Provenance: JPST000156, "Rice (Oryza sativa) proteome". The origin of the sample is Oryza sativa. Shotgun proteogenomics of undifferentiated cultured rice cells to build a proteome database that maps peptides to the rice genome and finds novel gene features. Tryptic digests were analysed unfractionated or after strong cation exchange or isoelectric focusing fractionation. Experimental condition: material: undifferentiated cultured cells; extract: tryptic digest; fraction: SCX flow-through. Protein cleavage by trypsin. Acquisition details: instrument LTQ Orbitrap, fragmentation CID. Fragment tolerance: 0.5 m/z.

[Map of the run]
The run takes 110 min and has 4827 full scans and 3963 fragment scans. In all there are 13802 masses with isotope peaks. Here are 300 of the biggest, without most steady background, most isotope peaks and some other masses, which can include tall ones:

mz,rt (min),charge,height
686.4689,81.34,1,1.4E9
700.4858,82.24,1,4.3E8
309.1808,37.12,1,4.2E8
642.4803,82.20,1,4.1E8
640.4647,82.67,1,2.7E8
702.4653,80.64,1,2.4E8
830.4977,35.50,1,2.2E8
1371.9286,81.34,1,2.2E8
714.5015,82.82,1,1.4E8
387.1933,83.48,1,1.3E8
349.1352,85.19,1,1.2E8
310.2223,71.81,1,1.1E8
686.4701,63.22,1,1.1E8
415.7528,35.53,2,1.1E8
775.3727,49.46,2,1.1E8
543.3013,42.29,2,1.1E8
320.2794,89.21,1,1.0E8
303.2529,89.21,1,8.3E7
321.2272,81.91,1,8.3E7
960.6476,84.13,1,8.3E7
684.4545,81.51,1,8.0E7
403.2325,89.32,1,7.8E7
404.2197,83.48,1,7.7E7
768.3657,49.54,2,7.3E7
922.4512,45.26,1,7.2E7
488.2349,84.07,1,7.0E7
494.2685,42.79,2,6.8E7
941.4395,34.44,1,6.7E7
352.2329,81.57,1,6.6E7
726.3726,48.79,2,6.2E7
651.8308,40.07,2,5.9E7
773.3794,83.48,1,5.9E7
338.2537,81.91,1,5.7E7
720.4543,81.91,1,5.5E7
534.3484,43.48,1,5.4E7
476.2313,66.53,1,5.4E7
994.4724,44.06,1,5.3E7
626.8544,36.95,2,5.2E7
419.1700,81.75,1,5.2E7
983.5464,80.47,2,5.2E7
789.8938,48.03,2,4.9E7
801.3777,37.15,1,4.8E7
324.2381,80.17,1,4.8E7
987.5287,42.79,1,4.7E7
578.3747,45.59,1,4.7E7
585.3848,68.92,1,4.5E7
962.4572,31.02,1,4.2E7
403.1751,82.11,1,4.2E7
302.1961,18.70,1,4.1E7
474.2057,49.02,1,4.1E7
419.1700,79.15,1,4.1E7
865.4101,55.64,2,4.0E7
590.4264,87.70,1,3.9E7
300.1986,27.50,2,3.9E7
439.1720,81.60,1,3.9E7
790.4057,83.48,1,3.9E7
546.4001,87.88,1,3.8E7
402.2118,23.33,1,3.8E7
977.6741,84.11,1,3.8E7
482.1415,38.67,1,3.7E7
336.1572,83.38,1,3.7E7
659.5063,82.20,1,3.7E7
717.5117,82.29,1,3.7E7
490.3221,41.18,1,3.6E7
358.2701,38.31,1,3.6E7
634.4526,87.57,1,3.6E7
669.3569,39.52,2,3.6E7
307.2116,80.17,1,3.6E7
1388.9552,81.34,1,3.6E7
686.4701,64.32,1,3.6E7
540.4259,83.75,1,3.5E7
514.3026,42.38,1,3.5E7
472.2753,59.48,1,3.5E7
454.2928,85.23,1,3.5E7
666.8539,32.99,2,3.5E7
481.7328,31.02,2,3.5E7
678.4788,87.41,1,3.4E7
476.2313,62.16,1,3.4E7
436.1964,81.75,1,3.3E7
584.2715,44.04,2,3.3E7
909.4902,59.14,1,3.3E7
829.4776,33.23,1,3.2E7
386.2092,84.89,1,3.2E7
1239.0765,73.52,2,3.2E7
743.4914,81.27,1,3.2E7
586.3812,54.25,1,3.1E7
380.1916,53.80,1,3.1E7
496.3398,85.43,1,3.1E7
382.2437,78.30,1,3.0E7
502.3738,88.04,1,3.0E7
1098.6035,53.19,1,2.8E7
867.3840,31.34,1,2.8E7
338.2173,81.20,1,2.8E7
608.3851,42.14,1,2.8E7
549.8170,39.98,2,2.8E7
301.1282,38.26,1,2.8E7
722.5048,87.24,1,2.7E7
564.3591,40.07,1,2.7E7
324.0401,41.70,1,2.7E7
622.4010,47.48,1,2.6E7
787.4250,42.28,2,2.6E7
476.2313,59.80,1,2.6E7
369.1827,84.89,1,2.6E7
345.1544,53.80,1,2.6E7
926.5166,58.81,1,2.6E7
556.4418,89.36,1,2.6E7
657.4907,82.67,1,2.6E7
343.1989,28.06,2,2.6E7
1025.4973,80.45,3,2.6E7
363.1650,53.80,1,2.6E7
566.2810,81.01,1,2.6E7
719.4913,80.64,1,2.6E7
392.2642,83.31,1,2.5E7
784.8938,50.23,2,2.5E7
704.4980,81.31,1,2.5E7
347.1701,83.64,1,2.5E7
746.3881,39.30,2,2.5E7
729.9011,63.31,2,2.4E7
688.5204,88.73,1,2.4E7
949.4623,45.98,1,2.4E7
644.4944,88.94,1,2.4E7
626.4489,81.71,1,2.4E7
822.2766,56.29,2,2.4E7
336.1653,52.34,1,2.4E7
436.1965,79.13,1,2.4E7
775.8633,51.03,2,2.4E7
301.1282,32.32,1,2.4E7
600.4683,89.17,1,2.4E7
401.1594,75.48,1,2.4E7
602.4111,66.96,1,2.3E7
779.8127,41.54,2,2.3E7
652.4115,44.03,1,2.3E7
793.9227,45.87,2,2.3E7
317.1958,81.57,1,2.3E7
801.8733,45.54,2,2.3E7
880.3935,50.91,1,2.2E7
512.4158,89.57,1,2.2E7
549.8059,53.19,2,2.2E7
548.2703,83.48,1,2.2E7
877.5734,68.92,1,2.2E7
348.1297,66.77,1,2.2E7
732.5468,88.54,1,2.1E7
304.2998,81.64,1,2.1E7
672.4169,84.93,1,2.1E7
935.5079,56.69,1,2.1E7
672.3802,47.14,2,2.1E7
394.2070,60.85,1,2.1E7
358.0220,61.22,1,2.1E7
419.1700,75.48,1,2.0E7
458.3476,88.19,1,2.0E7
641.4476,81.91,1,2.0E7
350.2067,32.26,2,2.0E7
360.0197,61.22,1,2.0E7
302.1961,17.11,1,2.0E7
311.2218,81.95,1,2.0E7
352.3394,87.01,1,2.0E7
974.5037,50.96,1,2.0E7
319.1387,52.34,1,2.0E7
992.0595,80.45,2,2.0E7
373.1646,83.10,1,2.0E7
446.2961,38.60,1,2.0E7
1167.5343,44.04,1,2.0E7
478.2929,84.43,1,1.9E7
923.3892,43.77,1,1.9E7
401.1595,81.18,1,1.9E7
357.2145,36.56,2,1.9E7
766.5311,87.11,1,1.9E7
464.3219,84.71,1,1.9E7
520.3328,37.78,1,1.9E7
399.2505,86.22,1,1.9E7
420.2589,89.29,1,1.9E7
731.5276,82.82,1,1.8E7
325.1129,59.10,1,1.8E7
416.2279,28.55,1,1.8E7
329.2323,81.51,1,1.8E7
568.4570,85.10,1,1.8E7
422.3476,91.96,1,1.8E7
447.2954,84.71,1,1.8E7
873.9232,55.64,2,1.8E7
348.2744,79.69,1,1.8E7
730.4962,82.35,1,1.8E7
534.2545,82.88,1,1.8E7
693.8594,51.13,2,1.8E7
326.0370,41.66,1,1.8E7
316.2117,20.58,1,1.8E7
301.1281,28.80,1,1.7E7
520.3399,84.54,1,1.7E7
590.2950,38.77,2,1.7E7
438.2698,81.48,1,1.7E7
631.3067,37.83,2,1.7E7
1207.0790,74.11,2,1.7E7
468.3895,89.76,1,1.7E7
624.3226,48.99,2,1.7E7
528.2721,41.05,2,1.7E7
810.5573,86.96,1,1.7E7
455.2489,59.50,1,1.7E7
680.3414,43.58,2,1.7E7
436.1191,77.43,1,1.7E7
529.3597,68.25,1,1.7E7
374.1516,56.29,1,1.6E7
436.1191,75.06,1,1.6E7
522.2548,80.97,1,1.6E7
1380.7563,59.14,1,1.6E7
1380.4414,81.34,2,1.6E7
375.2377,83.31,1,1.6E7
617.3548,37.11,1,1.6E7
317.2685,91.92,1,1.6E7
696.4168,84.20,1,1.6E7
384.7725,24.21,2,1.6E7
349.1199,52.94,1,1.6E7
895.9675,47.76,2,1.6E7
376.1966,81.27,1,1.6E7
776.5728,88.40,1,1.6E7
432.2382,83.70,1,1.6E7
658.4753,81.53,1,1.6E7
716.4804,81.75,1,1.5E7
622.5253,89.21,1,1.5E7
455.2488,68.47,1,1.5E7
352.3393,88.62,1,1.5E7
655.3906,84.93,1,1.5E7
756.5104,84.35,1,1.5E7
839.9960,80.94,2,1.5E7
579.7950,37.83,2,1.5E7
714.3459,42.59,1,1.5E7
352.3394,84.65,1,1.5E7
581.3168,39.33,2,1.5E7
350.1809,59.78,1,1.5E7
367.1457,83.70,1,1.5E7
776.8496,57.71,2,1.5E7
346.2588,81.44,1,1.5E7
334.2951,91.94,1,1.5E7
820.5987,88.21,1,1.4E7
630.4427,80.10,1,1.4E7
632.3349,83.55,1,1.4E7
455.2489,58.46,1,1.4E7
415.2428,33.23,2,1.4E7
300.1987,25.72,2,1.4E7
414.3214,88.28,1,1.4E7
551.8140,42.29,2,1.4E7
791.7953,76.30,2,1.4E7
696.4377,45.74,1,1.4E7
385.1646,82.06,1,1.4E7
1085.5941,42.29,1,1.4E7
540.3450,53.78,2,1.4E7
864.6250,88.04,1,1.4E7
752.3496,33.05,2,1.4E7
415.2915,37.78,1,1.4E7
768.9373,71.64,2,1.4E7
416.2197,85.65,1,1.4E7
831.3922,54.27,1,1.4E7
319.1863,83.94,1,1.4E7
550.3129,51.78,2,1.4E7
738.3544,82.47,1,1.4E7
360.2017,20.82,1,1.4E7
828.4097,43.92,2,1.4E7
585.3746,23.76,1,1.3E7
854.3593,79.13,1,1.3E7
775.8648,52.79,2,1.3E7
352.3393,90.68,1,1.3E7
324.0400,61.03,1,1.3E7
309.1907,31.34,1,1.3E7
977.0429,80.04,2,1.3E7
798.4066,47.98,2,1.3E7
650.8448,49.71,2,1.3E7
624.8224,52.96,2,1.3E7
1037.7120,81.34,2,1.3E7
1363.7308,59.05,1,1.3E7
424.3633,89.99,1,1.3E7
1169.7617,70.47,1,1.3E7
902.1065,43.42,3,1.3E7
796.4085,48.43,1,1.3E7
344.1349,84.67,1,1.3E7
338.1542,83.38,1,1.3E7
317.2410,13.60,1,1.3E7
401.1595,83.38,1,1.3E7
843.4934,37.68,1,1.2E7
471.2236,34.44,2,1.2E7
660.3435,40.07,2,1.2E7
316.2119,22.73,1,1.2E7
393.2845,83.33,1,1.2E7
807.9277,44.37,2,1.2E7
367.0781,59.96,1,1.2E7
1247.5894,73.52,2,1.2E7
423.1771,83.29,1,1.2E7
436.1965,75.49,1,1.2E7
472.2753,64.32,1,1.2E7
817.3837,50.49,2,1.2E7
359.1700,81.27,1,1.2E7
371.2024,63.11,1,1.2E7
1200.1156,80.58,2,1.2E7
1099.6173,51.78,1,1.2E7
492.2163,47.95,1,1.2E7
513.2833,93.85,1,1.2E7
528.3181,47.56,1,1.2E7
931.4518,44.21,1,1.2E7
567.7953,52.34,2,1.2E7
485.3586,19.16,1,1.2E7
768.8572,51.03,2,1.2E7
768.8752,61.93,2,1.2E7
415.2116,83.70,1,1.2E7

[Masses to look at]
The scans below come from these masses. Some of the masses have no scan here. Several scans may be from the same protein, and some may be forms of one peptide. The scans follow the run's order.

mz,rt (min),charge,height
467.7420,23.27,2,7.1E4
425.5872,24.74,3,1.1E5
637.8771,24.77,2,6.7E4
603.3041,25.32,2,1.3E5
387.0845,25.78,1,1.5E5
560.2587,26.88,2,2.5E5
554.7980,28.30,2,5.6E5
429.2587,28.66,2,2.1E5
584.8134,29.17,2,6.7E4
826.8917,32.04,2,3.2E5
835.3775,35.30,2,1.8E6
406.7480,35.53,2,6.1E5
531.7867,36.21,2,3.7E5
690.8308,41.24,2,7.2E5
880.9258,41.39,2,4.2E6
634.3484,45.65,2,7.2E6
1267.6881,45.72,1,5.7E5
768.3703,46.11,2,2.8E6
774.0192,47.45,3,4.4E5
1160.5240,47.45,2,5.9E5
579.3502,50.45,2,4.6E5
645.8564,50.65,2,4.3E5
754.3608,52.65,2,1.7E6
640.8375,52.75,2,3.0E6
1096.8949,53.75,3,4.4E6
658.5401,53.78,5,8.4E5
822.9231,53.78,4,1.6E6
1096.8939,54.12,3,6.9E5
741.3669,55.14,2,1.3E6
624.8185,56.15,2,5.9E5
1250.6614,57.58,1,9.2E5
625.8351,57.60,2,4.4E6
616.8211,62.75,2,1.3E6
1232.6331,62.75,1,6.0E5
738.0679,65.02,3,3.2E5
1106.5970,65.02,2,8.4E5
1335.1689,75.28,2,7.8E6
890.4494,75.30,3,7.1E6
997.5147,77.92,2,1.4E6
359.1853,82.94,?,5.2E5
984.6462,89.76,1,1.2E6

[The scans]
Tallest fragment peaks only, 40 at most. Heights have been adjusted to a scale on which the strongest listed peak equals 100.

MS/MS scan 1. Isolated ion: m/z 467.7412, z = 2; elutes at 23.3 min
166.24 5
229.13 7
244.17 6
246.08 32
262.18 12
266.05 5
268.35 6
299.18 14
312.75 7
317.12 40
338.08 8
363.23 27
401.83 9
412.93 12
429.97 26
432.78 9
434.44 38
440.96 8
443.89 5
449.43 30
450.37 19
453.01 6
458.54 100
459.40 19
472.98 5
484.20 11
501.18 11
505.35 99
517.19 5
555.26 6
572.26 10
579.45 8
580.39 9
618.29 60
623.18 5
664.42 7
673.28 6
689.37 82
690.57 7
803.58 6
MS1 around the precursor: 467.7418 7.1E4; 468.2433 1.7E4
Proposed peptide: MNALAATSR [very strong, 99%]
Annotation: 458.54 = parent-18^2, 505.35 = y5, 689.37 = y7, 618.29 = y6, 317.12 = b3, 434.44 = y4, 246.08 = b2, 363.23 = y3, 299.18 = b3-18, 262.18 = y2, 501.18 = b5, 484.20 = b5-17, 572.26 = b6, 229.13 = b2-17, 555.26 = b6-17, 673.28 = b7

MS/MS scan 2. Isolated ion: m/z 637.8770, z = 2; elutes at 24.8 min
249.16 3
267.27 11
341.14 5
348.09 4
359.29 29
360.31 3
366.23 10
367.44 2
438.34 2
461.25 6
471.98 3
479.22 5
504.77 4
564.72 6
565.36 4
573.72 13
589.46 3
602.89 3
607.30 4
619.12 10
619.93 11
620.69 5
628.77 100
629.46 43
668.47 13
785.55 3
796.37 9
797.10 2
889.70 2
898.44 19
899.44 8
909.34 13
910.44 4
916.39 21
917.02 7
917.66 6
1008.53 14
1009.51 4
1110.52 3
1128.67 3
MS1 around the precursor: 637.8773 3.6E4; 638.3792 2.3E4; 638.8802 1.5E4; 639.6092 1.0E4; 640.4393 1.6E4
Proposed peptide: EHVIKPVIPDK [very strong, 99%]
Annotation: 628.77 = parent-18^2, 359.29 = y3, 916.39 = b8, 898.44 = b8-18, 1008.53 = y9, 668.47 = y6, 909.34 = y8, 573.72 = y10^2, 267.27 = b2, 366.23 = b3, 796.37 = y7, 461.25 = b4-18, 479.22 = b4, 341.14 = y3-18, 910.44 = y8 M+1, 348.09 = b3-18, 504.77 = y9^2, 607.30 = b5, 1009.51 = y9 M+1, 589.46 = b5-18, 785.55 = b7-18, 1110.52 = b10-18, 360.31 = y3 M+1, 249.16 = b2-18

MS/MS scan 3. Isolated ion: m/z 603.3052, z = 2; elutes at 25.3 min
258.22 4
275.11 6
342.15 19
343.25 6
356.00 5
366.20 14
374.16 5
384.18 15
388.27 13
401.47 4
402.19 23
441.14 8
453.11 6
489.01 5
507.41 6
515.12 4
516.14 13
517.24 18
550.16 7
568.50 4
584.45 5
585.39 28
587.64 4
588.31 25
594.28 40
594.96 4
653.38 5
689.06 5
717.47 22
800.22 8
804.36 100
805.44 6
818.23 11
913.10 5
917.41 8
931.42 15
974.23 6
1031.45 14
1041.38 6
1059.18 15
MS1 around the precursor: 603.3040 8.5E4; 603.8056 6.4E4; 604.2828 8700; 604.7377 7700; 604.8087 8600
Proposed peptide: SSGGLSEAEIQK [very strong, 99%]
Annotation: 804.36 = y7, 594.28 = parent-18^2, 588.31 = y5, 402.19 = b5, 717.47 = y6, 517.24 = y4, 384.18 = b5-18, 931.42 = b10, 1031.45 = y10, 388.27 = y3, 516.14 = y10^2, 818.23 = b9, 917.41 = y8, 800.22 = b9-18, 1041.38 = b11-18, 805.44 = y7 M+1, 275.11 = y2, 374.16 = a5

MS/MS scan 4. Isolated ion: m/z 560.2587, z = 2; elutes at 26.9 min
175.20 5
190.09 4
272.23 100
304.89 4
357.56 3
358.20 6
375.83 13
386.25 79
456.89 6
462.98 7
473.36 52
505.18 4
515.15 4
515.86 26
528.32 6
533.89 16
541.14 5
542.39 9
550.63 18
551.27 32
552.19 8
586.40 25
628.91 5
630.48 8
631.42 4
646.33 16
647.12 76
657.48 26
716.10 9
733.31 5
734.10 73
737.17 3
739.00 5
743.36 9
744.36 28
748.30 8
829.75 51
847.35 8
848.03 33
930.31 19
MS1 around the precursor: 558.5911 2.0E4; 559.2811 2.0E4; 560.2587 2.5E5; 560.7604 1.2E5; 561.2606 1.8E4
Proposed peptide: [Acetyl]-M[Oxidation]DASALSNPR [very strong, 99%]
Annotation: 272.23 = y2, 386.25 = y3, 647.12 = b6, 734.10 = b7, 473.36 = y4, 848.03 = b8, 551.27 = parent-18^2, 744.36 = y7, 657.48 = y6, 515.86 = b5-18, 586.40 = y5, 930.31 = y9, 533.89 = b5, 375.83 = b3, 716.10 = b7-18, 462.98 = b4, 175.20 = y1, 190.09 = b1, 304.89 = b2

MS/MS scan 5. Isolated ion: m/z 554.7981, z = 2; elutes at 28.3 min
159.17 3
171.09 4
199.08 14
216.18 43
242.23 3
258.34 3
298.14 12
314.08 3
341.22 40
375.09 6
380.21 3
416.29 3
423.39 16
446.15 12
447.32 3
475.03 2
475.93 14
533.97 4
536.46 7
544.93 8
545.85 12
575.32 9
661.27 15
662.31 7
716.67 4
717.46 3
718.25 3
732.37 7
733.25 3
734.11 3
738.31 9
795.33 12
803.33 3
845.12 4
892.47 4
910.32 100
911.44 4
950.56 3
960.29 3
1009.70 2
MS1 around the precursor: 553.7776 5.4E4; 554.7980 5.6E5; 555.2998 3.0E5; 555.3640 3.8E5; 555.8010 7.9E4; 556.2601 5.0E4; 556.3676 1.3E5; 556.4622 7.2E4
Proposed peptide: VVDGYTVVEK [very strong, 99%]
Annotation: 910.32 = y8, 199.08 = b2, 795.33 = y7, 545.85 = parent-18^2, 738.31 = y6, 575.32 = y5, 375.09 = y3, 171.09 = a2, 911.44 = y8 M+1, 892.47 = y8-18, 314.08 = b3

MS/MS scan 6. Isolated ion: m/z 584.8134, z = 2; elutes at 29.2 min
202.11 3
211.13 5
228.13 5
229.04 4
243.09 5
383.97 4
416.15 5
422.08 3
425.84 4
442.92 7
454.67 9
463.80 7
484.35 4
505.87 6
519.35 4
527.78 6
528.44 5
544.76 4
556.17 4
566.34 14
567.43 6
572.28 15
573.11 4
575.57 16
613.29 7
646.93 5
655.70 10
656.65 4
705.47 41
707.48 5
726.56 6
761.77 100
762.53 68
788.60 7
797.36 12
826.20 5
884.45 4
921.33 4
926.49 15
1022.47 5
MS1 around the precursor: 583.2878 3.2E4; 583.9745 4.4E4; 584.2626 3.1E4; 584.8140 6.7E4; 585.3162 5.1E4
Proposed peptide: LEEAIDHLTK [very strong, 99%]
Annotation: 575.57 = parent-18^2, 926.49 = y8, 797.36 = y7, 454.67 = y8-18^2, 613.29 = y5, 463.80 = y8^2, 243.09 = b2, 1022.47 = b9, 921.33 = b8, 556.17 = b5

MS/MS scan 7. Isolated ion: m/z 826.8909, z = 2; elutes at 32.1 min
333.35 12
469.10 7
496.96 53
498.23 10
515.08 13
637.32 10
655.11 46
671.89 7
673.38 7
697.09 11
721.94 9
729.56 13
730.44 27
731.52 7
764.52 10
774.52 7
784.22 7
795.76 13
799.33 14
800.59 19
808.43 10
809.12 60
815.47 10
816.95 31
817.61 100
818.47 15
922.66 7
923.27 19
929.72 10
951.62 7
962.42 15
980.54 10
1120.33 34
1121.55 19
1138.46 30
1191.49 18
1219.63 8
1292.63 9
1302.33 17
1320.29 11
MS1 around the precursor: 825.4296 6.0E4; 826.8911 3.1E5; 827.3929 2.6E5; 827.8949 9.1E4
Proposed peptide: [Acetyl]-SAAATAGTYSPASAAGEK [strong, 90%]
Annotation: 817.61 = parent-18^2, 496.96 = b6-18, 655.11 = b8-18, 816.95 = y9, 1138.46 = y12, 730.44 = y8, 923.27 = b10, 1191.49 = y13-18, 962.42 = y10-18, 799.33 = y9-18, 515.08 = b6, 333.35 = y3, 1320.29 = b15, 980.54 = y10, 1292.63 = y14-18 or a15, 673.38 = b8, 731.52 = y8 M+1

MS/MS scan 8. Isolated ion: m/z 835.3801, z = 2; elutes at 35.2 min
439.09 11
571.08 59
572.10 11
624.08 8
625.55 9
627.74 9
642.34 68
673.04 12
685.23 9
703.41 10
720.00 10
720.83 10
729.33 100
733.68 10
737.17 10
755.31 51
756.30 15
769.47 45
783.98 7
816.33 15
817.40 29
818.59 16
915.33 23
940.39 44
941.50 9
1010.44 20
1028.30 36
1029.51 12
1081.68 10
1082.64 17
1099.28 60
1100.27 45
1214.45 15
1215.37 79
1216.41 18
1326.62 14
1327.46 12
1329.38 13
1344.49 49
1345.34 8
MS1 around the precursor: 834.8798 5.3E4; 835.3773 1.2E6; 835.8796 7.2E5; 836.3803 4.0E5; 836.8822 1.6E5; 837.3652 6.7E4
Proposed peptide: VLIEDC[Carbamidomethyl]GQLADDHAN [very strong, 99%]
Annotation: 729.33 = y13^2, 1215.37 = y11, 642.34 = y6, 1099.28 = b10, 571.08 = y5, 755.31 = y7, 1344.49 = y12, 769.47 = b14^2, 940.39 = y9, 1028.30 = b9, 915.33 = b8, 1010.44 = b9-18, 1216.41 = y11 M+1, 1214.45 = b11, 756.30 = y7 M+1, 1329.38 = b12, 673.04 = y12^2, 439.09 = y4-17, 572.10 = y5 M+1, 737.17 = y7-18, 941.50 = y9 M+1, 1345.34 = y12 M+1, 624.08 = y6-18

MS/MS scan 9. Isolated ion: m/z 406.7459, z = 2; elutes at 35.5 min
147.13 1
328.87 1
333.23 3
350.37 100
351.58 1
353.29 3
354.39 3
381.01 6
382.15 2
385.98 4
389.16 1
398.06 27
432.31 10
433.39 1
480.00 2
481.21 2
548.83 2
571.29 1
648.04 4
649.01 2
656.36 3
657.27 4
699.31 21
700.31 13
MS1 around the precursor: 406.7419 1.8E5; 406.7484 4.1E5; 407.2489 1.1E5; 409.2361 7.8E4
Proposed peptide: none found

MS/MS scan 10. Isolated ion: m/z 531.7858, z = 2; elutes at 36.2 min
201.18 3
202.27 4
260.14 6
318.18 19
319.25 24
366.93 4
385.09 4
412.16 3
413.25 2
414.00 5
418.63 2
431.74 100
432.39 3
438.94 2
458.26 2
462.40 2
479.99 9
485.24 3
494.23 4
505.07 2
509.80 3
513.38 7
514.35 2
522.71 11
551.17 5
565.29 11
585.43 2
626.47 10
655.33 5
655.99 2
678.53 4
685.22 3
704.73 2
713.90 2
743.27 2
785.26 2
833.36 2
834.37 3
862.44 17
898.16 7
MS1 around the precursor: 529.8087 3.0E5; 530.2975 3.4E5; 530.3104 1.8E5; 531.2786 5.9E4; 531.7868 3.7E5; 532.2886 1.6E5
Proposed peptide: no confident match

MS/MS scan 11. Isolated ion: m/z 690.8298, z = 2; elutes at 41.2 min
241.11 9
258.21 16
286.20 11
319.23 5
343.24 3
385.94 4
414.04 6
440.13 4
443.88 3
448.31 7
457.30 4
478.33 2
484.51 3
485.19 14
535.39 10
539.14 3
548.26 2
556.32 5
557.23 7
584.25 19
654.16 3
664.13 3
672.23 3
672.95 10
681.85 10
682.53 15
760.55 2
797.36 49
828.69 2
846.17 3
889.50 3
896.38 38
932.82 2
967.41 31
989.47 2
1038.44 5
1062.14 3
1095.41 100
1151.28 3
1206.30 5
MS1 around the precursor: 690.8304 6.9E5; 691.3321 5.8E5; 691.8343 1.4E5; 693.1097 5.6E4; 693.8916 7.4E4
Proposed peptide: WVGAAVDFSEGSR [very strong, 99%]
Annotation: 1095.41 = y11, 797.36 = y7, 896.38 = y8, 967.41 = y9, 584.25 = b6, 258.21 = a2, 485.19 = b5, 286.20 = b2, 535.39 = y5, 681.85 = parent-18^2, 448.31 = y4, 414.04 = b4, 1038.44 = y10, 319.23 = y3, 556.32 = a6, 457.30 = a5, 343.24 = b3, 664.13 = y6-18, 548.26 = y11^2

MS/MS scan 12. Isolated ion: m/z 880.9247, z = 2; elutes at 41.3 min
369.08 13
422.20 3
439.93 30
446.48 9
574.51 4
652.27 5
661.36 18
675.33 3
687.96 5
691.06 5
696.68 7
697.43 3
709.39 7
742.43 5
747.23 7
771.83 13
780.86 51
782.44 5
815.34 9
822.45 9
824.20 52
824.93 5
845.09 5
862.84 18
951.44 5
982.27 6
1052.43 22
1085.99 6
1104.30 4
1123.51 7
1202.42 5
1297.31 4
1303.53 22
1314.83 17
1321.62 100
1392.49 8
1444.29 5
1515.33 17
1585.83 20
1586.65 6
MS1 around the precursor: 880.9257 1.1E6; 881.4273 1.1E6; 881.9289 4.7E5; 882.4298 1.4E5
Proposed peptide: [Acetyl]-ASPAAPTATEFTQEAAR [very strong, 99%]
Annotation: 1321.62 = y12, 824.20 = y16^2, 780.86 = y15^2, 439.93 = b5, 1303.53 = y12-18, 1052.43 = y9, 661.36 = y12^2, 369.08 = b4, 771.83 = y15-18^2, 822.45 = y7, 815.34 = y16-18^2, 446.48 = y4, 1392.49 = y13, 709.39 = b8, 696.68 = y13^2, 1123.51 = y10, 652.27 = y12-18^2, 687.96 = y13-18^2, 951.44 = y8, 782.44 = a9, 422.20 = b5-18, 675.33 = y6

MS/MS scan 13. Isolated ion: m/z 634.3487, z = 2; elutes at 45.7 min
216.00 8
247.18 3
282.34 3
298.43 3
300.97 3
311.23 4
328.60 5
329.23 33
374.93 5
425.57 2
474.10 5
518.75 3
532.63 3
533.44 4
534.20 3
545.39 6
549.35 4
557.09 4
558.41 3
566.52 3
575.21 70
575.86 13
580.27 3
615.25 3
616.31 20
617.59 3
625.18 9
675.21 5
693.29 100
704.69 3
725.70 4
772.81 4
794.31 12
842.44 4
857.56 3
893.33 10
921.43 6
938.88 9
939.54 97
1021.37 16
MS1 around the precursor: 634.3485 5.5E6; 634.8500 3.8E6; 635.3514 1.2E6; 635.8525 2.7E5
Proposed peptide: QSLPPGLTVQEV [very strong, 98%]
Annotation: 693.29 = b7, 939.54 = y9, 575.21 = y5, 329.23 = b3, 1021.37 = b10, 794.31 = b8, 893.33 = b9, 625.18 = parent-18^2, 216.00 = b2, 921.43 = y9-18, 474.10 = y4, 675.21 = b7-18, 374.93 = y3, 842.44 = y8, 311.23 = b3-18, 580.27 = b6, 300.97 = a3, 247.18 = y2

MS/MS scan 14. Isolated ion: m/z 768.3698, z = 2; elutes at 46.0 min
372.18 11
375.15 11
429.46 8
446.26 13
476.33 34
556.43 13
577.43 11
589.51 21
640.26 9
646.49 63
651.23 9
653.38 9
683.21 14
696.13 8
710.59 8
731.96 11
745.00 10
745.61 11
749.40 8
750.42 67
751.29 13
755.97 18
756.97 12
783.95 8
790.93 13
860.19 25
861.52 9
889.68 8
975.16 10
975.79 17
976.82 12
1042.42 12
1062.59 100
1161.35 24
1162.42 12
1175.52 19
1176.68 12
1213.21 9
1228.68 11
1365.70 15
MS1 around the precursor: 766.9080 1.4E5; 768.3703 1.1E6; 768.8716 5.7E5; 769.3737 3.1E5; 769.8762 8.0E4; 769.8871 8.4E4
Proposed peptide: GIGFVSDDVGLDADR [very strong, 99%]
Annotation: 1062.59 = y10, 646.49 = y6, 476.33 = y4, 589.51 = y5, 1175.52 = b12, 1365.70 = y13, 446.26 = a5, 1176.68 = b12 M+1, 375.15 = b4, 1228.68 = b13-18, 745.61 = y7

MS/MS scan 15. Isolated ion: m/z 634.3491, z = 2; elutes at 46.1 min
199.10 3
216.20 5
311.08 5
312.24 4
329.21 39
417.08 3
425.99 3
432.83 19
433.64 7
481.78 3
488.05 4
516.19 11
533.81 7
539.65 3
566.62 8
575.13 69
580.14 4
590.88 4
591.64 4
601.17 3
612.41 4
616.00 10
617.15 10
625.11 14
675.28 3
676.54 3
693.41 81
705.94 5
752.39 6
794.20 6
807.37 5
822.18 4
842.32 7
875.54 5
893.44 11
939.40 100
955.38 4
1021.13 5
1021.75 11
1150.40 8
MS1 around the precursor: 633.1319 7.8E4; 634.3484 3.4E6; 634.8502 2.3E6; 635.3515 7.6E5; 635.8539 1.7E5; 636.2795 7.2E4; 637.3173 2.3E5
Same precursor as scan 13 and at about the same time. Recurring here: scan 13's b6, b7, b8, b9, b10, y5, y8 and y9.
Proposed peptide: QSLPPGLTVQEV [very strong, 99%]
Annotation: 939.40 = y9, 693.41 = b7, 575.13 = y5, 329.21 = b3, 625.11 = parent-18^2, 893.44 = b9, 1021.75 = b10, 1150.40 = b11, 842.32 = y8, 794.20 = b8, 311.08 = b3-18, 875.54 = b9-18, 580.14 = b6, 425.99 = b4, 199.10 = b2-17, 675.28 = b7-18

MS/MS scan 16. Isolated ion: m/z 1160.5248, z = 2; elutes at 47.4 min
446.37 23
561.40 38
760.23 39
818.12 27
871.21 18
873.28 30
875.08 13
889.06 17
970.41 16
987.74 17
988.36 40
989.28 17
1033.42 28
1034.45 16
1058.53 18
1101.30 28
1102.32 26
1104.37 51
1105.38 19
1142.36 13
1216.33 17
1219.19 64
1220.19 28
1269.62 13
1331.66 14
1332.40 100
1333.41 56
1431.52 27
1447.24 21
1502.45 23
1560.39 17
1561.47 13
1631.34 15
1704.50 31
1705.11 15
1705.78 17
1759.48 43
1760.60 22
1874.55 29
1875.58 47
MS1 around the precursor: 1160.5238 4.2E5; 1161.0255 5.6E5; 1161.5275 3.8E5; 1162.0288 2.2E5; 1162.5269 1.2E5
Proposed peptide: LC[Carbamidomethyl]DQVSDAVLDAC[Carbamidomethyl]LAQDPDSK [very strong, 99%]
Annotation: 1332.40 = y12, 1219.19 = y11, 1333.41 = y12 M+1, 1104.37 = y10, 1759.48 = b16, 988.36 = b9, 760.23 = y7, 561.40 = y5, 1704.50 = y16, 873.28 = y8, 1874.55 = b17, 1101.30 = b10, 1220.19 = y11 M+1, 1033.42 = y9, 1431.52 = y13, 818.12 = b7, 1502.45 = y14, 1760.60 = b16 M+1, 1447.24 = b13, 1105.38 = y10 M+1, 871.21 = b8-18, 1216.33 = b11, 889.06 = b8, 1560.39 = b14, 989.28 = b9 M+1, 970.41 = b9-18, 1034.45 = y9 M+1, 1631.34 = b15, 1561.47 = b14 M+1

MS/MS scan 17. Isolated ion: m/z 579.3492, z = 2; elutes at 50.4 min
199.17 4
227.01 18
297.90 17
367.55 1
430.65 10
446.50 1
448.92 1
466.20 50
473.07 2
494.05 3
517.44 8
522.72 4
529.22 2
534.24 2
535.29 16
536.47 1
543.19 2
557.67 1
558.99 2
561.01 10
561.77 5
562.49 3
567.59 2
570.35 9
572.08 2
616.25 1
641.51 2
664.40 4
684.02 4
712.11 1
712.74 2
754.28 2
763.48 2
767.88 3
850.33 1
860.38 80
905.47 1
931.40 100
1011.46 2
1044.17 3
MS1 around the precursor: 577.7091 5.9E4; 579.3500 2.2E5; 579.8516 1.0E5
Proposed peptide: IIAPVFADLAK [very strong, 99%]
Annotation: 931.40 = y9, 860.38 = y8, 466.20 = y9^2, 227.01 = b2, 297.90 = b3, 430.65 = y8^2, 570.35 = parent-18^2, 517.44 = y5, 199.17 = a2, 664.40 = y6, 522.72 = y10^2, 494.05 = b5

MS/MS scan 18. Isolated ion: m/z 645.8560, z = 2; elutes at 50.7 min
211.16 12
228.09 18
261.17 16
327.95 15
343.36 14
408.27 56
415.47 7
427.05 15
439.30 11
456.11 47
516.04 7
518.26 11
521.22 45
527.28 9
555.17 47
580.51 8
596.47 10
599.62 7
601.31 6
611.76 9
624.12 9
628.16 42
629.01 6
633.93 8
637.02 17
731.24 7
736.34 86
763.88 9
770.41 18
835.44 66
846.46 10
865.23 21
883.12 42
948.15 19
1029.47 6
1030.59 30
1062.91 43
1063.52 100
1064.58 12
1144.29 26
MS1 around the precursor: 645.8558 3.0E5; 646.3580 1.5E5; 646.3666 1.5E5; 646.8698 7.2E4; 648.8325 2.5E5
Proposed peptide: VQDIVSQIFNK [very strong, 99%]
Annotation: 1063.52 = y9, 736.34 = y6, 835.44 = y7, 408.27 = y3, 456.11 = b4, 555.17 = b5, 521.22 = y4, 1030.59 = b9, 865.23 = b8-18, 228.09 = b2, 770.41 = b7, 637.02 = parent-18^2, 261.17 = y2, 343.36 = b3, 1064.58 = y9 M+1, 211.16 = b2-17, 439.30 = b4-17, 596.47 = y10^2, 624.12 = b6-18, 527.28 = a5

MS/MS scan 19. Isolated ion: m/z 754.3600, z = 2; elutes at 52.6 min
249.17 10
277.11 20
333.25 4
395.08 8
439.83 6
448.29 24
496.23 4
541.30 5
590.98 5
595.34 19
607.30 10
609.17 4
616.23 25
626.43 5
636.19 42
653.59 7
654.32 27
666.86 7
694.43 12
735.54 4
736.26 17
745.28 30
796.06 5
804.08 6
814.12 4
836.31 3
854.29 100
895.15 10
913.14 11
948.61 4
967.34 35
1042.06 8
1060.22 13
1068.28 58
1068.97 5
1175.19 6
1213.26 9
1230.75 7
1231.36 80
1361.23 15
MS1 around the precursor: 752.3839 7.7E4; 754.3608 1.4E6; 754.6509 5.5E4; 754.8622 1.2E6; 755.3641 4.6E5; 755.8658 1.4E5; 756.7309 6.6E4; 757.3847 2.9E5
Proposed peptide: YLYTLC[Carbamidomethyl]VFDADK [very strong, 99%]
Annotation: 854.29 = y7, 1231.36 = y10, 1068.28 = y9, 636.19 = b5-18, 967.34 = y8, 745.28 = parent-18^2, 654.32 = b5, 616.23 = y10^2, 448.29 = y4, 277.11 = b2, 595.34 = y5, 1361.23 = b11, 1060.22 = b8, 694.43 = y6, 913.14 = b7, 249.17 = a2, 895.15 = b7-18, 607.30 = y10-18^2, 541.30 = b4, 626.43 = a5, 333.25 = y3, 814.12 = b6, 836.31 = y7-18

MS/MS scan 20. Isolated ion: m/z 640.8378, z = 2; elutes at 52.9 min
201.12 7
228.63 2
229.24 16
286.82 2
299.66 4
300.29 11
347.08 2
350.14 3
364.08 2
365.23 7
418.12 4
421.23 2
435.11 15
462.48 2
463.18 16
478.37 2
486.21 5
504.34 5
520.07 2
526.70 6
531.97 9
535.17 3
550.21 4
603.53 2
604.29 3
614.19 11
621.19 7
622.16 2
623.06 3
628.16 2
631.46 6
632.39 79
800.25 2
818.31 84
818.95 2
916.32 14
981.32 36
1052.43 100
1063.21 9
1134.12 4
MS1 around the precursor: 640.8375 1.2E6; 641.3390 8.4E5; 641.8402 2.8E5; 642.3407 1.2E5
Proposed peptide: VEAYWPGLFAK [very strong, 99%]
Annotation: 1052.43 = y9, 818.31 = y7, 981.32 = y8, 229.24 = b2, 463.18 = b4, 435.11 = a4, 916.32 = b8, 300.29 = b3, 614.19 = y6-18, 1063.21 = b9, 621.19 = a5, 365.23 = y3, 526.70 = y9^2, 535.17 = y5, 478.37 = y4, 347.08 = y3-18

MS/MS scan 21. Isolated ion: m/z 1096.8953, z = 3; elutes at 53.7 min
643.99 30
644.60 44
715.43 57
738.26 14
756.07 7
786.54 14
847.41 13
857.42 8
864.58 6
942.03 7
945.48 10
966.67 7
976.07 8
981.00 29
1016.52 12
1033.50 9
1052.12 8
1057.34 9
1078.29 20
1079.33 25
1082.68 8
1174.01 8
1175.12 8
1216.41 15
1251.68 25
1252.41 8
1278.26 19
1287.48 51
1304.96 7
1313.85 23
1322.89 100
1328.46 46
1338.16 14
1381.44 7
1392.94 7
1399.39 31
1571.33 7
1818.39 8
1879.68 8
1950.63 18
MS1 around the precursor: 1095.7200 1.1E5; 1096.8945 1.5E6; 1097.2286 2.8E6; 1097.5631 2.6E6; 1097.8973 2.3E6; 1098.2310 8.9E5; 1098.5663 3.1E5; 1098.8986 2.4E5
Proposed peptide: SVDDLILSVGSGGGAAPVAAAAAPAAGGGAAAAPAAEEK [strong, 90%]
Annotation: 1322.89 = b33^2, 715.43 = y7, 1287.48 = b32^2, 1328.46 = b15, 1399.39 = b16, 643.99 = y6, 981.00 = y24^2, 1251.68 = b31^2, 1313.85 = b33-18^2, 1950.63 = b23, 1216.41 = b30^2, 738.26 = b7-18, 847.41 = y21^2, 1016.52 = y25^2, 945.48 = y23^2, 1174.01 = y30^2, 1879.68 = b22, 976.07 = b23^2, 857.42 = y9, 756.07 = b7, 966.67 = b23-18^2, 1381.44 = b16-18

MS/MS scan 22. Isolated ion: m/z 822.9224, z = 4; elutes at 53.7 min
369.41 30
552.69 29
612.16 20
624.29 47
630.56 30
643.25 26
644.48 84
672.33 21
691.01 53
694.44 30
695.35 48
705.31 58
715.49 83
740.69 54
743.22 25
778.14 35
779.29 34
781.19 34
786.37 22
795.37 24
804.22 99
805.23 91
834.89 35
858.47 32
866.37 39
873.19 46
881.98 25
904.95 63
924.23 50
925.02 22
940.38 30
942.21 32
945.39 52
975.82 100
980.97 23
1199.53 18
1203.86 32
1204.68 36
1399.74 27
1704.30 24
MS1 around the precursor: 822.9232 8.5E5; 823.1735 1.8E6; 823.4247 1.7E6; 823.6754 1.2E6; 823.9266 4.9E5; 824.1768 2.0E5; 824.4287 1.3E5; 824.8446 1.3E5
Same neutral mass as scan 21, in a different charge state and at about the same time. Recurring here: that scan's b16, y6, y7, y23^2 and y24^2.
Proposed peptide: SVDDLILSVGSGGGAAPVAAAAAPAAGGGAAAAPAAEEK [weak, 60%]
Annotation: 644.48 = y6, 715.49 = y7, 904.95 = b21^2, 945.39 = y23^2, 940.38 = b22^2, 1399.74 = b16, 643.25 = b6, 980.97 = y24^2, 786.37 = y8

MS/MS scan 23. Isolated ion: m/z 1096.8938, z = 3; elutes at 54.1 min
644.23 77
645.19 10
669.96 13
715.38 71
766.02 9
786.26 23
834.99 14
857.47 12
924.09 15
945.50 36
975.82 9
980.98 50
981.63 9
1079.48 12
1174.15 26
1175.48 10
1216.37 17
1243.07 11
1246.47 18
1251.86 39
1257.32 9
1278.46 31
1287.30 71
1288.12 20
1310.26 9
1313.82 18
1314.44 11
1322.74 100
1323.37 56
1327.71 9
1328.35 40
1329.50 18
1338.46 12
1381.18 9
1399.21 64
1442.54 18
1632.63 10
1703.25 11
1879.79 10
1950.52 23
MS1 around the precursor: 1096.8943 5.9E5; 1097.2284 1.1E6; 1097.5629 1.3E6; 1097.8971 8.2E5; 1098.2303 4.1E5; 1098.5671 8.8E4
Same precursor as scan 21 and at about the same time. Shared peaks include that scan's b31^2, b32^2, y6, y7, y9, y23^2, y24^2 and y30^2.
Proposed peptide: SVDDLILSVGSGGGAAPVAAAAAPAAGGGAAAAPAAEEK [strong, 90%]
Annotation: 644.23 = y6, 715.38 = y7, 1287.30 = b32^2, 1323.37 = b33^2 or y33^2, 980.98 = y24^2, 1328.35 = b15, 1251.86 = b31^2, 945.50 = y23^2, 1278.46 = b32-18^2, 1174.15 = y30^2, 786.26 = y8, 1442.54 = b36^2, 1329.50 = b15 M+1, 1216.37 = b30^2, 669.96 = y16^2, 857.47 = y9, 1338.46 = y16, 1243.07 = b31-18^2, 645.19 = y6 M+1, 1879.79 = b22, 1257.32 = b14, 975.82 = b23^2

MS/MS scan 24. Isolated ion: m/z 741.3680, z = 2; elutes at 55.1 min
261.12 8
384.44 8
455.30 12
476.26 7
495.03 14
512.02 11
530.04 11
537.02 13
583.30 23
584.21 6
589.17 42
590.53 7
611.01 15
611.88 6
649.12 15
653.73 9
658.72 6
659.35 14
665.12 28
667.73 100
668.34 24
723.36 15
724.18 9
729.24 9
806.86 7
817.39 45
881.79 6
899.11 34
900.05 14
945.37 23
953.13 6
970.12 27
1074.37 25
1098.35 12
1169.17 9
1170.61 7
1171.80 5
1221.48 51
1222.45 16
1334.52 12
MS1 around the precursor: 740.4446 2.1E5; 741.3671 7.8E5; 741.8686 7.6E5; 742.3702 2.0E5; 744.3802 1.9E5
Proposed peptide: AQLAQAYAQEFLE [very strong, 99%]
Annotation: 1221.48 = b11, 817.39 = b8, 899.11 = y7, 665.12 = y5, 970.12 = y8, 1074.37 = b10, 583.30 = b6, 945.37 = b9, 1222.45 = b11 M+1, 495.03 = b5-17, 900.05 = y7 M+1, 537.02 = y4, 1334.52 = b12, 1098.35 = y9, 512.02 = b5, 729.24 = b7-17, 1169.17 = y10, 261.12 = y2, 953.13 = y8-17, 584.21 = b6 M+1

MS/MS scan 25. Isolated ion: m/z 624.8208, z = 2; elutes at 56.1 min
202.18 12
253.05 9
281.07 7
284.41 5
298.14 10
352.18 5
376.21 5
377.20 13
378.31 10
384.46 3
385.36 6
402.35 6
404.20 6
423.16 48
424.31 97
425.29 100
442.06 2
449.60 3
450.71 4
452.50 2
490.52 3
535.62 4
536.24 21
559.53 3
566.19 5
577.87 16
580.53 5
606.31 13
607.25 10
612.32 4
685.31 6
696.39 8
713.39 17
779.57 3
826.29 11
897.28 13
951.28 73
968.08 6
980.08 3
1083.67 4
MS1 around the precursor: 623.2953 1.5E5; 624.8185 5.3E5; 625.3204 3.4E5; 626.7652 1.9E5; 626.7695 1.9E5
Proposed peptide: IALPGNFLAADM[Oxidation] [very strong, 99%]
Annotation: 424.31 = a5, 951.28 = y9, 423.16 = y4, 536.24 = y5, 713.39 = b7, 377.20 = b4-18, 897.28 = b9, 826.29 = b8, 298.14 = b3, 696.39 = b7-17, 281.07 = y2, 685.31 = a7, 352.18 = y3, 566.19 = b6, 1083.67 = b11

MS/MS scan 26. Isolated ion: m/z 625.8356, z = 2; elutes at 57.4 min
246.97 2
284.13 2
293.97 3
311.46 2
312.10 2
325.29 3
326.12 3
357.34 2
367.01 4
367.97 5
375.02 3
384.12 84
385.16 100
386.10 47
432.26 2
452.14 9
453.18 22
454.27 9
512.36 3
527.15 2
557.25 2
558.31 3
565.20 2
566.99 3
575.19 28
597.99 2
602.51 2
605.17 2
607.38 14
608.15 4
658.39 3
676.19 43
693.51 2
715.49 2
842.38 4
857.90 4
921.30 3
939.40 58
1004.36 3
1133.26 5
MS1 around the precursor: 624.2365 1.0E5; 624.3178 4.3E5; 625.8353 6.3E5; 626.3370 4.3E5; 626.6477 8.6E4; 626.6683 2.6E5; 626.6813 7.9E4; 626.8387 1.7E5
Relative to scan 13, this peptide measures about 17.03 Da lighter. The peaks in common include that scan's y2, y3, y5, y8 and y9. Shifted by that mass: scan 13's b3 to 312.10, b7 to 676.19, b10 to 1004.36.
Proposed peptide: [Gln->pyro-Glu]-QSLPPGLTVQEV [very strong, 99%]
Annotation: 939.40 = y9, 676.19 = b7, 575.19 = y5, 842.38 = y8, 1004.36 = b10, 375.02 = y3, 921.30 = y9-18, 293.97 = b3-18, 557.25 = y5-18, 312.10 = b3, 246.97 = y2

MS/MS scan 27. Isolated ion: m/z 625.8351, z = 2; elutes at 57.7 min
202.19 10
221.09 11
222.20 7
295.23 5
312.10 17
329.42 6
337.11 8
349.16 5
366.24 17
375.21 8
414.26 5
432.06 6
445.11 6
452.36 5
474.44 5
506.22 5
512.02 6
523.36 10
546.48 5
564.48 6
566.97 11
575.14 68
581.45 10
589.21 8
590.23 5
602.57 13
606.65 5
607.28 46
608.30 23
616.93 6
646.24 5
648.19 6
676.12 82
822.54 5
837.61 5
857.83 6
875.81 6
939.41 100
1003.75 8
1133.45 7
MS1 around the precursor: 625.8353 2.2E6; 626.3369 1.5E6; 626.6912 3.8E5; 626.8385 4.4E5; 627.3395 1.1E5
The same precursor as scan 26 and at about the same time. The peaks in common include scan 26's b3, b7, y3, y5 and y9.
Proposed peptide: [Gln->pyro-Glu]-QSLPPGLTVQEV [very strong, 99%]
Annotation: 939.41 = y9, 676.12 = b7, 575.14 = y5, 312.10 = b3, 375.21 = y3, 1133.45 = b11, 616.93 = parent-18^2, 648.19 = a7, 506.22 = b5

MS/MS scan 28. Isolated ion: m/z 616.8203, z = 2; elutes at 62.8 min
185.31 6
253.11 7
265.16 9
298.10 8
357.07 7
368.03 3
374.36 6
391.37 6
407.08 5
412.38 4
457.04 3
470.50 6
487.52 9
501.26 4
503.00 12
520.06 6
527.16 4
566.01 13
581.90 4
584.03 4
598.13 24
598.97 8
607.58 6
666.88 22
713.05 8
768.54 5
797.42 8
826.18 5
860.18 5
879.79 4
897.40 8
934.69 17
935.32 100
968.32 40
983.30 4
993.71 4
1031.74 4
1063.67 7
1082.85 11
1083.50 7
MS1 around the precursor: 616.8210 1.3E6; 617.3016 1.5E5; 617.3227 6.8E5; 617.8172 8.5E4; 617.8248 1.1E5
Relative to scan 25, this peptide measures about 16.00 Da lighter. Shared peaks include that scan's b3, b6, b7, b8, b9 and b11. Shifted by that mass: that scan's y2 to 265.16, y4 to 407.08, y5 to 520.06, y9 to 935.32.
Proposed peptide: IALPGNFLAADM [very strong, 99%]
Annotation: 935.32 = y9, 968.32 = b10, 566.01 = b6, 265.16 = y2, 298.10 = b3, 713.05 = b7, 897.40 = b9, 1083.50 = b11, 520.06 = y5, 826.18 = b8, 407.08 = y4

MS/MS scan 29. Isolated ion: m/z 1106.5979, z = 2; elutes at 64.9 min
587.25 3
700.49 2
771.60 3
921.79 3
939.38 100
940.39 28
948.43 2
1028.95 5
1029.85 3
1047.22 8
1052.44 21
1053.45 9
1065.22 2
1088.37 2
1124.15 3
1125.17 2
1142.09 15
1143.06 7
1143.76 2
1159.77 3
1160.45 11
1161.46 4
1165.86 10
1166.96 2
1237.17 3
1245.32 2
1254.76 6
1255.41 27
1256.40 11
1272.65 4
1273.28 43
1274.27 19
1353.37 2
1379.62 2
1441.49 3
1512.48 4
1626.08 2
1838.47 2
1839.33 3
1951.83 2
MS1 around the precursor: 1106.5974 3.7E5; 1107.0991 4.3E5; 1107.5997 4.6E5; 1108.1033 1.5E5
Proposed peptide: SLLTEEC[Carbamidomethyl]DVLIPAALGGVINK [very strong, 99%]
Annotation: 939.38 = y10, 1273.28 = b11, 940.39 = y10 M+1, 1255.41 = b11-18, 1052.44 = y11, 1274.27 = b11 M+1, 1256.40 = b11-18 M+1, 1160.45 = b10, 1165.86 = y12, 1053.45 = y11 M+1, 1047.22 = b9, 1512.48 = b14, 1161.46 = b10 M+1, 1441.49 = b13, 587.25 = y6, 1951.83 = b19, 700.49 = y7, 1166.96 = y12 M+1, 1379.62 = y14

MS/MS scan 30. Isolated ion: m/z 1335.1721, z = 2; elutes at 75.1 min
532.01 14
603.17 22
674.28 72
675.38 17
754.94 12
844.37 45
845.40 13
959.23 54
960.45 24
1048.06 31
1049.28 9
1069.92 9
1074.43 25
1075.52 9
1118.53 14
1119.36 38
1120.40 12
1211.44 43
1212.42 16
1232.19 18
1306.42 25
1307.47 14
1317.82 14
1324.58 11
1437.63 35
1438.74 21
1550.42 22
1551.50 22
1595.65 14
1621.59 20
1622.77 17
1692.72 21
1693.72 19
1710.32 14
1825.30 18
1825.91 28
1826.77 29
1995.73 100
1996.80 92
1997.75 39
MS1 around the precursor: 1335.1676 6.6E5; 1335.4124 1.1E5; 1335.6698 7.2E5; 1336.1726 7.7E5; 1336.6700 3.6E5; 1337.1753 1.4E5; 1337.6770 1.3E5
Proposed peptide: [Acetyl]-SSSEVAC[Carbamidomethyl]TLAALILHDDGIPITSEK [very strong, 99%]
Annotation: 1995.73 = b19, 1996.80 = b19 M+1, 674.28 = y6, 959.23 = y9 or b9-18, 844.37 = y8, 1211.44 = y11, 1119.36 = b11, 1437.63 = y13, 1048.06 = b10, 1826.77 = b17 M+1, 1825.91 = b17, 1306.42 = y12-18, 1074.43 = y10, 1551.50 = y14 M+1, 1550.42 = y14, 603.17 = b6, 1438.74 = y13 M+1, 1692.72 = y16 or b16-18, 1621.59 = y15, 1232.19 = b12, 675.38 = y6 M+1, 1622.77 = y15 M+1, 1212.42 = y11 M+1, 532.01 = b5, 1307.47 = y12-18 M+1, 1595.65 = b15, 845.40 = y8 M+1, 1120.40 = b11 M+1, 1324.58 = y12, 1069.92 = y20^2, 1075.52 = y10 M+1

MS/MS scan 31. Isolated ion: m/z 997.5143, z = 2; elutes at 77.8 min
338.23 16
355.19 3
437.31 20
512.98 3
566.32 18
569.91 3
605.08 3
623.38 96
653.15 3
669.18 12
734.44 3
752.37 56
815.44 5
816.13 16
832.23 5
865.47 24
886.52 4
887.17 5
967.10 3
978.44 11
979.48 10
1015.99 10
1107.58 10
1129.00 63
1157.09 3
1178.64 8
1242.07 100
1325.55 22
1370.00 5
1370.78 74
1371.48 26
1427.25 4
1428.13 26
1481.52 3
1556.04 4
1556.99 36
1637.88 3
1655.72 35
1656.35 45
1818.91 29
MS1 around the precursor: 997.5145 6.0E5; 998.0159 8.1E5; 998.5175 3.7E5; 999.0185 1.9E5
Proposed peptide: [Acetyl]-AAVAGTGVFAEILEGEVYR [very strong, 99%]
Annotation: 623.38 = y5, 752.37 = y6, 1371.48 = b14, 865.47 = y7, 1325.55 = y11, 437.31 = y3, 566.32 = y4, 338.23 = y2, 669.18 = b8, 978.44 = y8, 1107.58 = y9, 1178.64 = y10, 734.44 = y6-18, 355.19 = b4

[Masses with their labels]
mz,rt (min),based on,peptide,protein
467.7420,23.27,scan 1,MNALAATSR,GDH1 (or a close relative)
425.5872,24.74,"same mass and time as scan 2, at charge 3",EHVIKPVIPDK,SAM2
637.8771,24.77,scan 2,EHVIKPVIPDK,SAM2
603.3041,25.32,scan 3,SSGGLSEAEIQK,DnaK-type molecular chaperone (A0A0P0VQ36)
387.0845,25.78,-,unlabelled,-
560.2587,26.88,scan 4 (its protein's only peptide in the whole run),[Acetyl]-M[Oxidation]DASALSNPR,Mitochondrial import inner membrane translocase subunit (Q2QY90) (rests on one peptide)
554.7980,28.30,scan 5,VVDGYTVVEK,Peptidyl-prolyl cis-trans isomerase (A3C1Q8)
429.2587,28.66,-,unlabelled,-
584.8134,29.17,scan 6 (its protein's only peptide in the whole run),LEEAIDHLTK,Os02g0100300 protein (Q67IX4) (rests on one peptide)
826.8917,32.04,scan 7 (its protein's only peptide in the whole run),[Acetyl]-SAAATAGTYSPASAAGEK,Exoribonuclease (A3APN4) (rests on one peptide)
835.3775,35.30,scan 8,VLIEDC[Carbamidomethyl]GQLADDHAN,Peptidyl-prolyl cis-trans isomerase (A3C1Q8)
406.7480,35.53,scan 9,unlabelled,-
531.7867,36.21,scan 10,unlabelled,-
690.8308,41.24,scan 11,WVGAAVDFSEGSR,Os05g0157200 protein (Q0DKK5)
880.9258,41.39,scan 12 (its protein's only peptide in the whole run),[Acetyl]-ASPAAPTATEFTQEAAR,Os02g0690200 protein (Q0DYI4) (rests on one peptide)
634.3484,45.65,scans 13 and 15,QSLPPGLTVQEV,Prokaryotic-type class I peptide chain release factors domain-containing protein (B9FXS4)
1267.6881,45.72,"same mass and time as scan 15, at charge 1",QSLPPGLTVQEV,Prokaryotic-type class I peptide chain release factors domain-containing protein (B9FXS4)
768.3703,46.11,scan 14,GIGFVSDDVGLDADR,SAM2
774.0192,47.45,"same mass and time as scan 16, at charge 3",LC[Carbamidomethyl]DQVSDAVLDAC[Carbamidomethyl]LAQDPDSK,SAM2
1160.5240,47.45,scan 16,LC[Carbamidomethyl]DQVSDAVLDAC[Carbamidomethyl]LAQDPDSK,SAM2
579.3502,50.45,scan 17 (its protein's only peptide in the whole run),IIAPVFADLAK,RTRXH2 (rests on one peptide)
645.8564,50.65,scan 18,VQDIVSQIFNK,a variant or close relative of DnaK-type molecular chaperone (A0A0P0VQ36)
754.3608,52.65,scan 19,YLYTLC[Carbamidomethyl]VFDADK,Prokaryotic-type class I peptide chain release factors domain-containing protein (B9FXS4)
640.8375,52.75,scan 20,VEAYWPGLFAK,Os08g0116500 protein (Q69UI8)
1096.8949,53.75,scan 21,SVDDLILSVGSGGGAAPVAAAAAPAAGGGAAAAPAAEEK,Os08g0116500 protein (Q69UI8)
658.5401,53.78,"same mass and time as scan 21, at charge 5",SVDDLILSVGSGGGAAPVAAAAAPAAGGGAAAAPAAEEK,Os08g0116500 protein (Q69UI8)
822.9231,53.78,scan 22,SVDDLILSVGSGGGAAPVAAAAAPAAGGGAAAAPAAEEK (uncertain),"Os08g0116500 protein (Q69UI8), if the peptide is right"
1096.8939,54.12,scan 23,SVDDLILSVGSGGGAAPVAAAAAPAAGGGAAAAPAAEEK,Os08g0116500 protein (Q69UI8)
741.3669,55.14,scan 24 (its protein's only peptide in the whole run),AQLAQAYAQEFLE,TIM13 (rests on one peptide)
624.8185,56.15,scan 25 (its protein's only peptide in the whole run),IALPGNFLAADM[Oxidation],Os04g0674400 (or a close relative) (rests on one peptide)
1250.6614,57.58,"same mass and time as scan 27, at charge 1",[Gln->pyro-Glu]-QSLPPGLTVQEV,Prokaryotic-type class I peptide chain release factors domain-containing protein (B9FXS4)
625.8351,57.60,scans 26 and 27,[Gln->pyro-Glu]-QSLPPGLTVQEV,Prokaryotic-type class I peptide chain release factors domain-containing protein (B9FXS4)
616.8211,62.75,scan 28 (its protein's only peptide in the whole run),IALPGNFLAADM,Os04g0674400 (or a close relative) (rests on one peptide)
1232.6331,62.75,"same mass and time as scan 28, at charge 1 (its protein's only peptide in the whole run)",IALPGNFLAADM,Os04g0674400 (or a close relative) (rests on one peptide)
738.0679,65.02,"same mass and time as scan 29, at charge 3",SLLTEEC[Carbamidomethyl]DVLIPAALGGVINK,GDH1
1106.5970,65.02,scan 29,SLLTEEC[Carbamidomethyl]DVLIPAALGGVINK,GDH1
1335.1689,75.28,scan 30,[Acetyl]-SSSEVAC[Carbamidomethyl]TLAALILHDDGIPITSEK,Os08g0116500 protein (Q69UI8)
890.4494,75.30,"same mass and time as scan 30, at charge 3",[Acetyl]-SSSEVAC[Carbamidomethyl]TLAALILHDDGIPITSEK,Os08g0116500 protein (Q69UI8)
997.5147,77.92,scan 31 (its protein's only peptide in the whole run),[Acetyl]-AAVAGTGVFAEILEGEVYR,NADP-dependent glyceraldehyde-3-phosphate dehydrogenase (Q6Z9G0) (rests on one peptide)
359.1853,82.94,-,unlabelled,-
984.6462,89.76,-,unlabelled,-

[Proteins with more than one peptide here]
- Scans 1 and 29: 2 peptides of Glutamate dehydrogenase 1, mitochondrial (GDH1, Q852M0). These scans cover residues 1-9 and 276-296 of its 411 residues. 1 of the peptides could also come from a close relative.
- Scans 2, 14 and 16: 3 peptides of S-adenosylmethionine synthase 2 (SAM2, P93438). These scans cover residues 21-41, 77-91 and 214-224 of its 394 residues.
- Scans 3 and 18: 2 peptides of DnaK-type molecular chaperone (Os02g0774300, A0A0P0VQ36) or of its close relatives.
- Scans 5 and 8: 2 peptides of Peptidyl-prolyl cis-trans isomerase (Os09g0571400, A3C1Q8). These scans cover residues 141-150 and 165-179 of its 179 residues.
- Scans 13, 15, 19, 26 and 27: 2 peptides of Prokaryotic-type class I peptide chain release factors domain-containing protein (OsJ_24645, B9FXS4). These scans cover residues 41-52 and 58-69 of its 498 residues.
- Scans 20, 21, 23 and 30: 3 peptides of Os08g0116500 protein (Os08g0116500, Q69UI8). These scans cover residues 2-26, 38-48 and 54-92 of its 110 residues. Scan 22 may belong here too.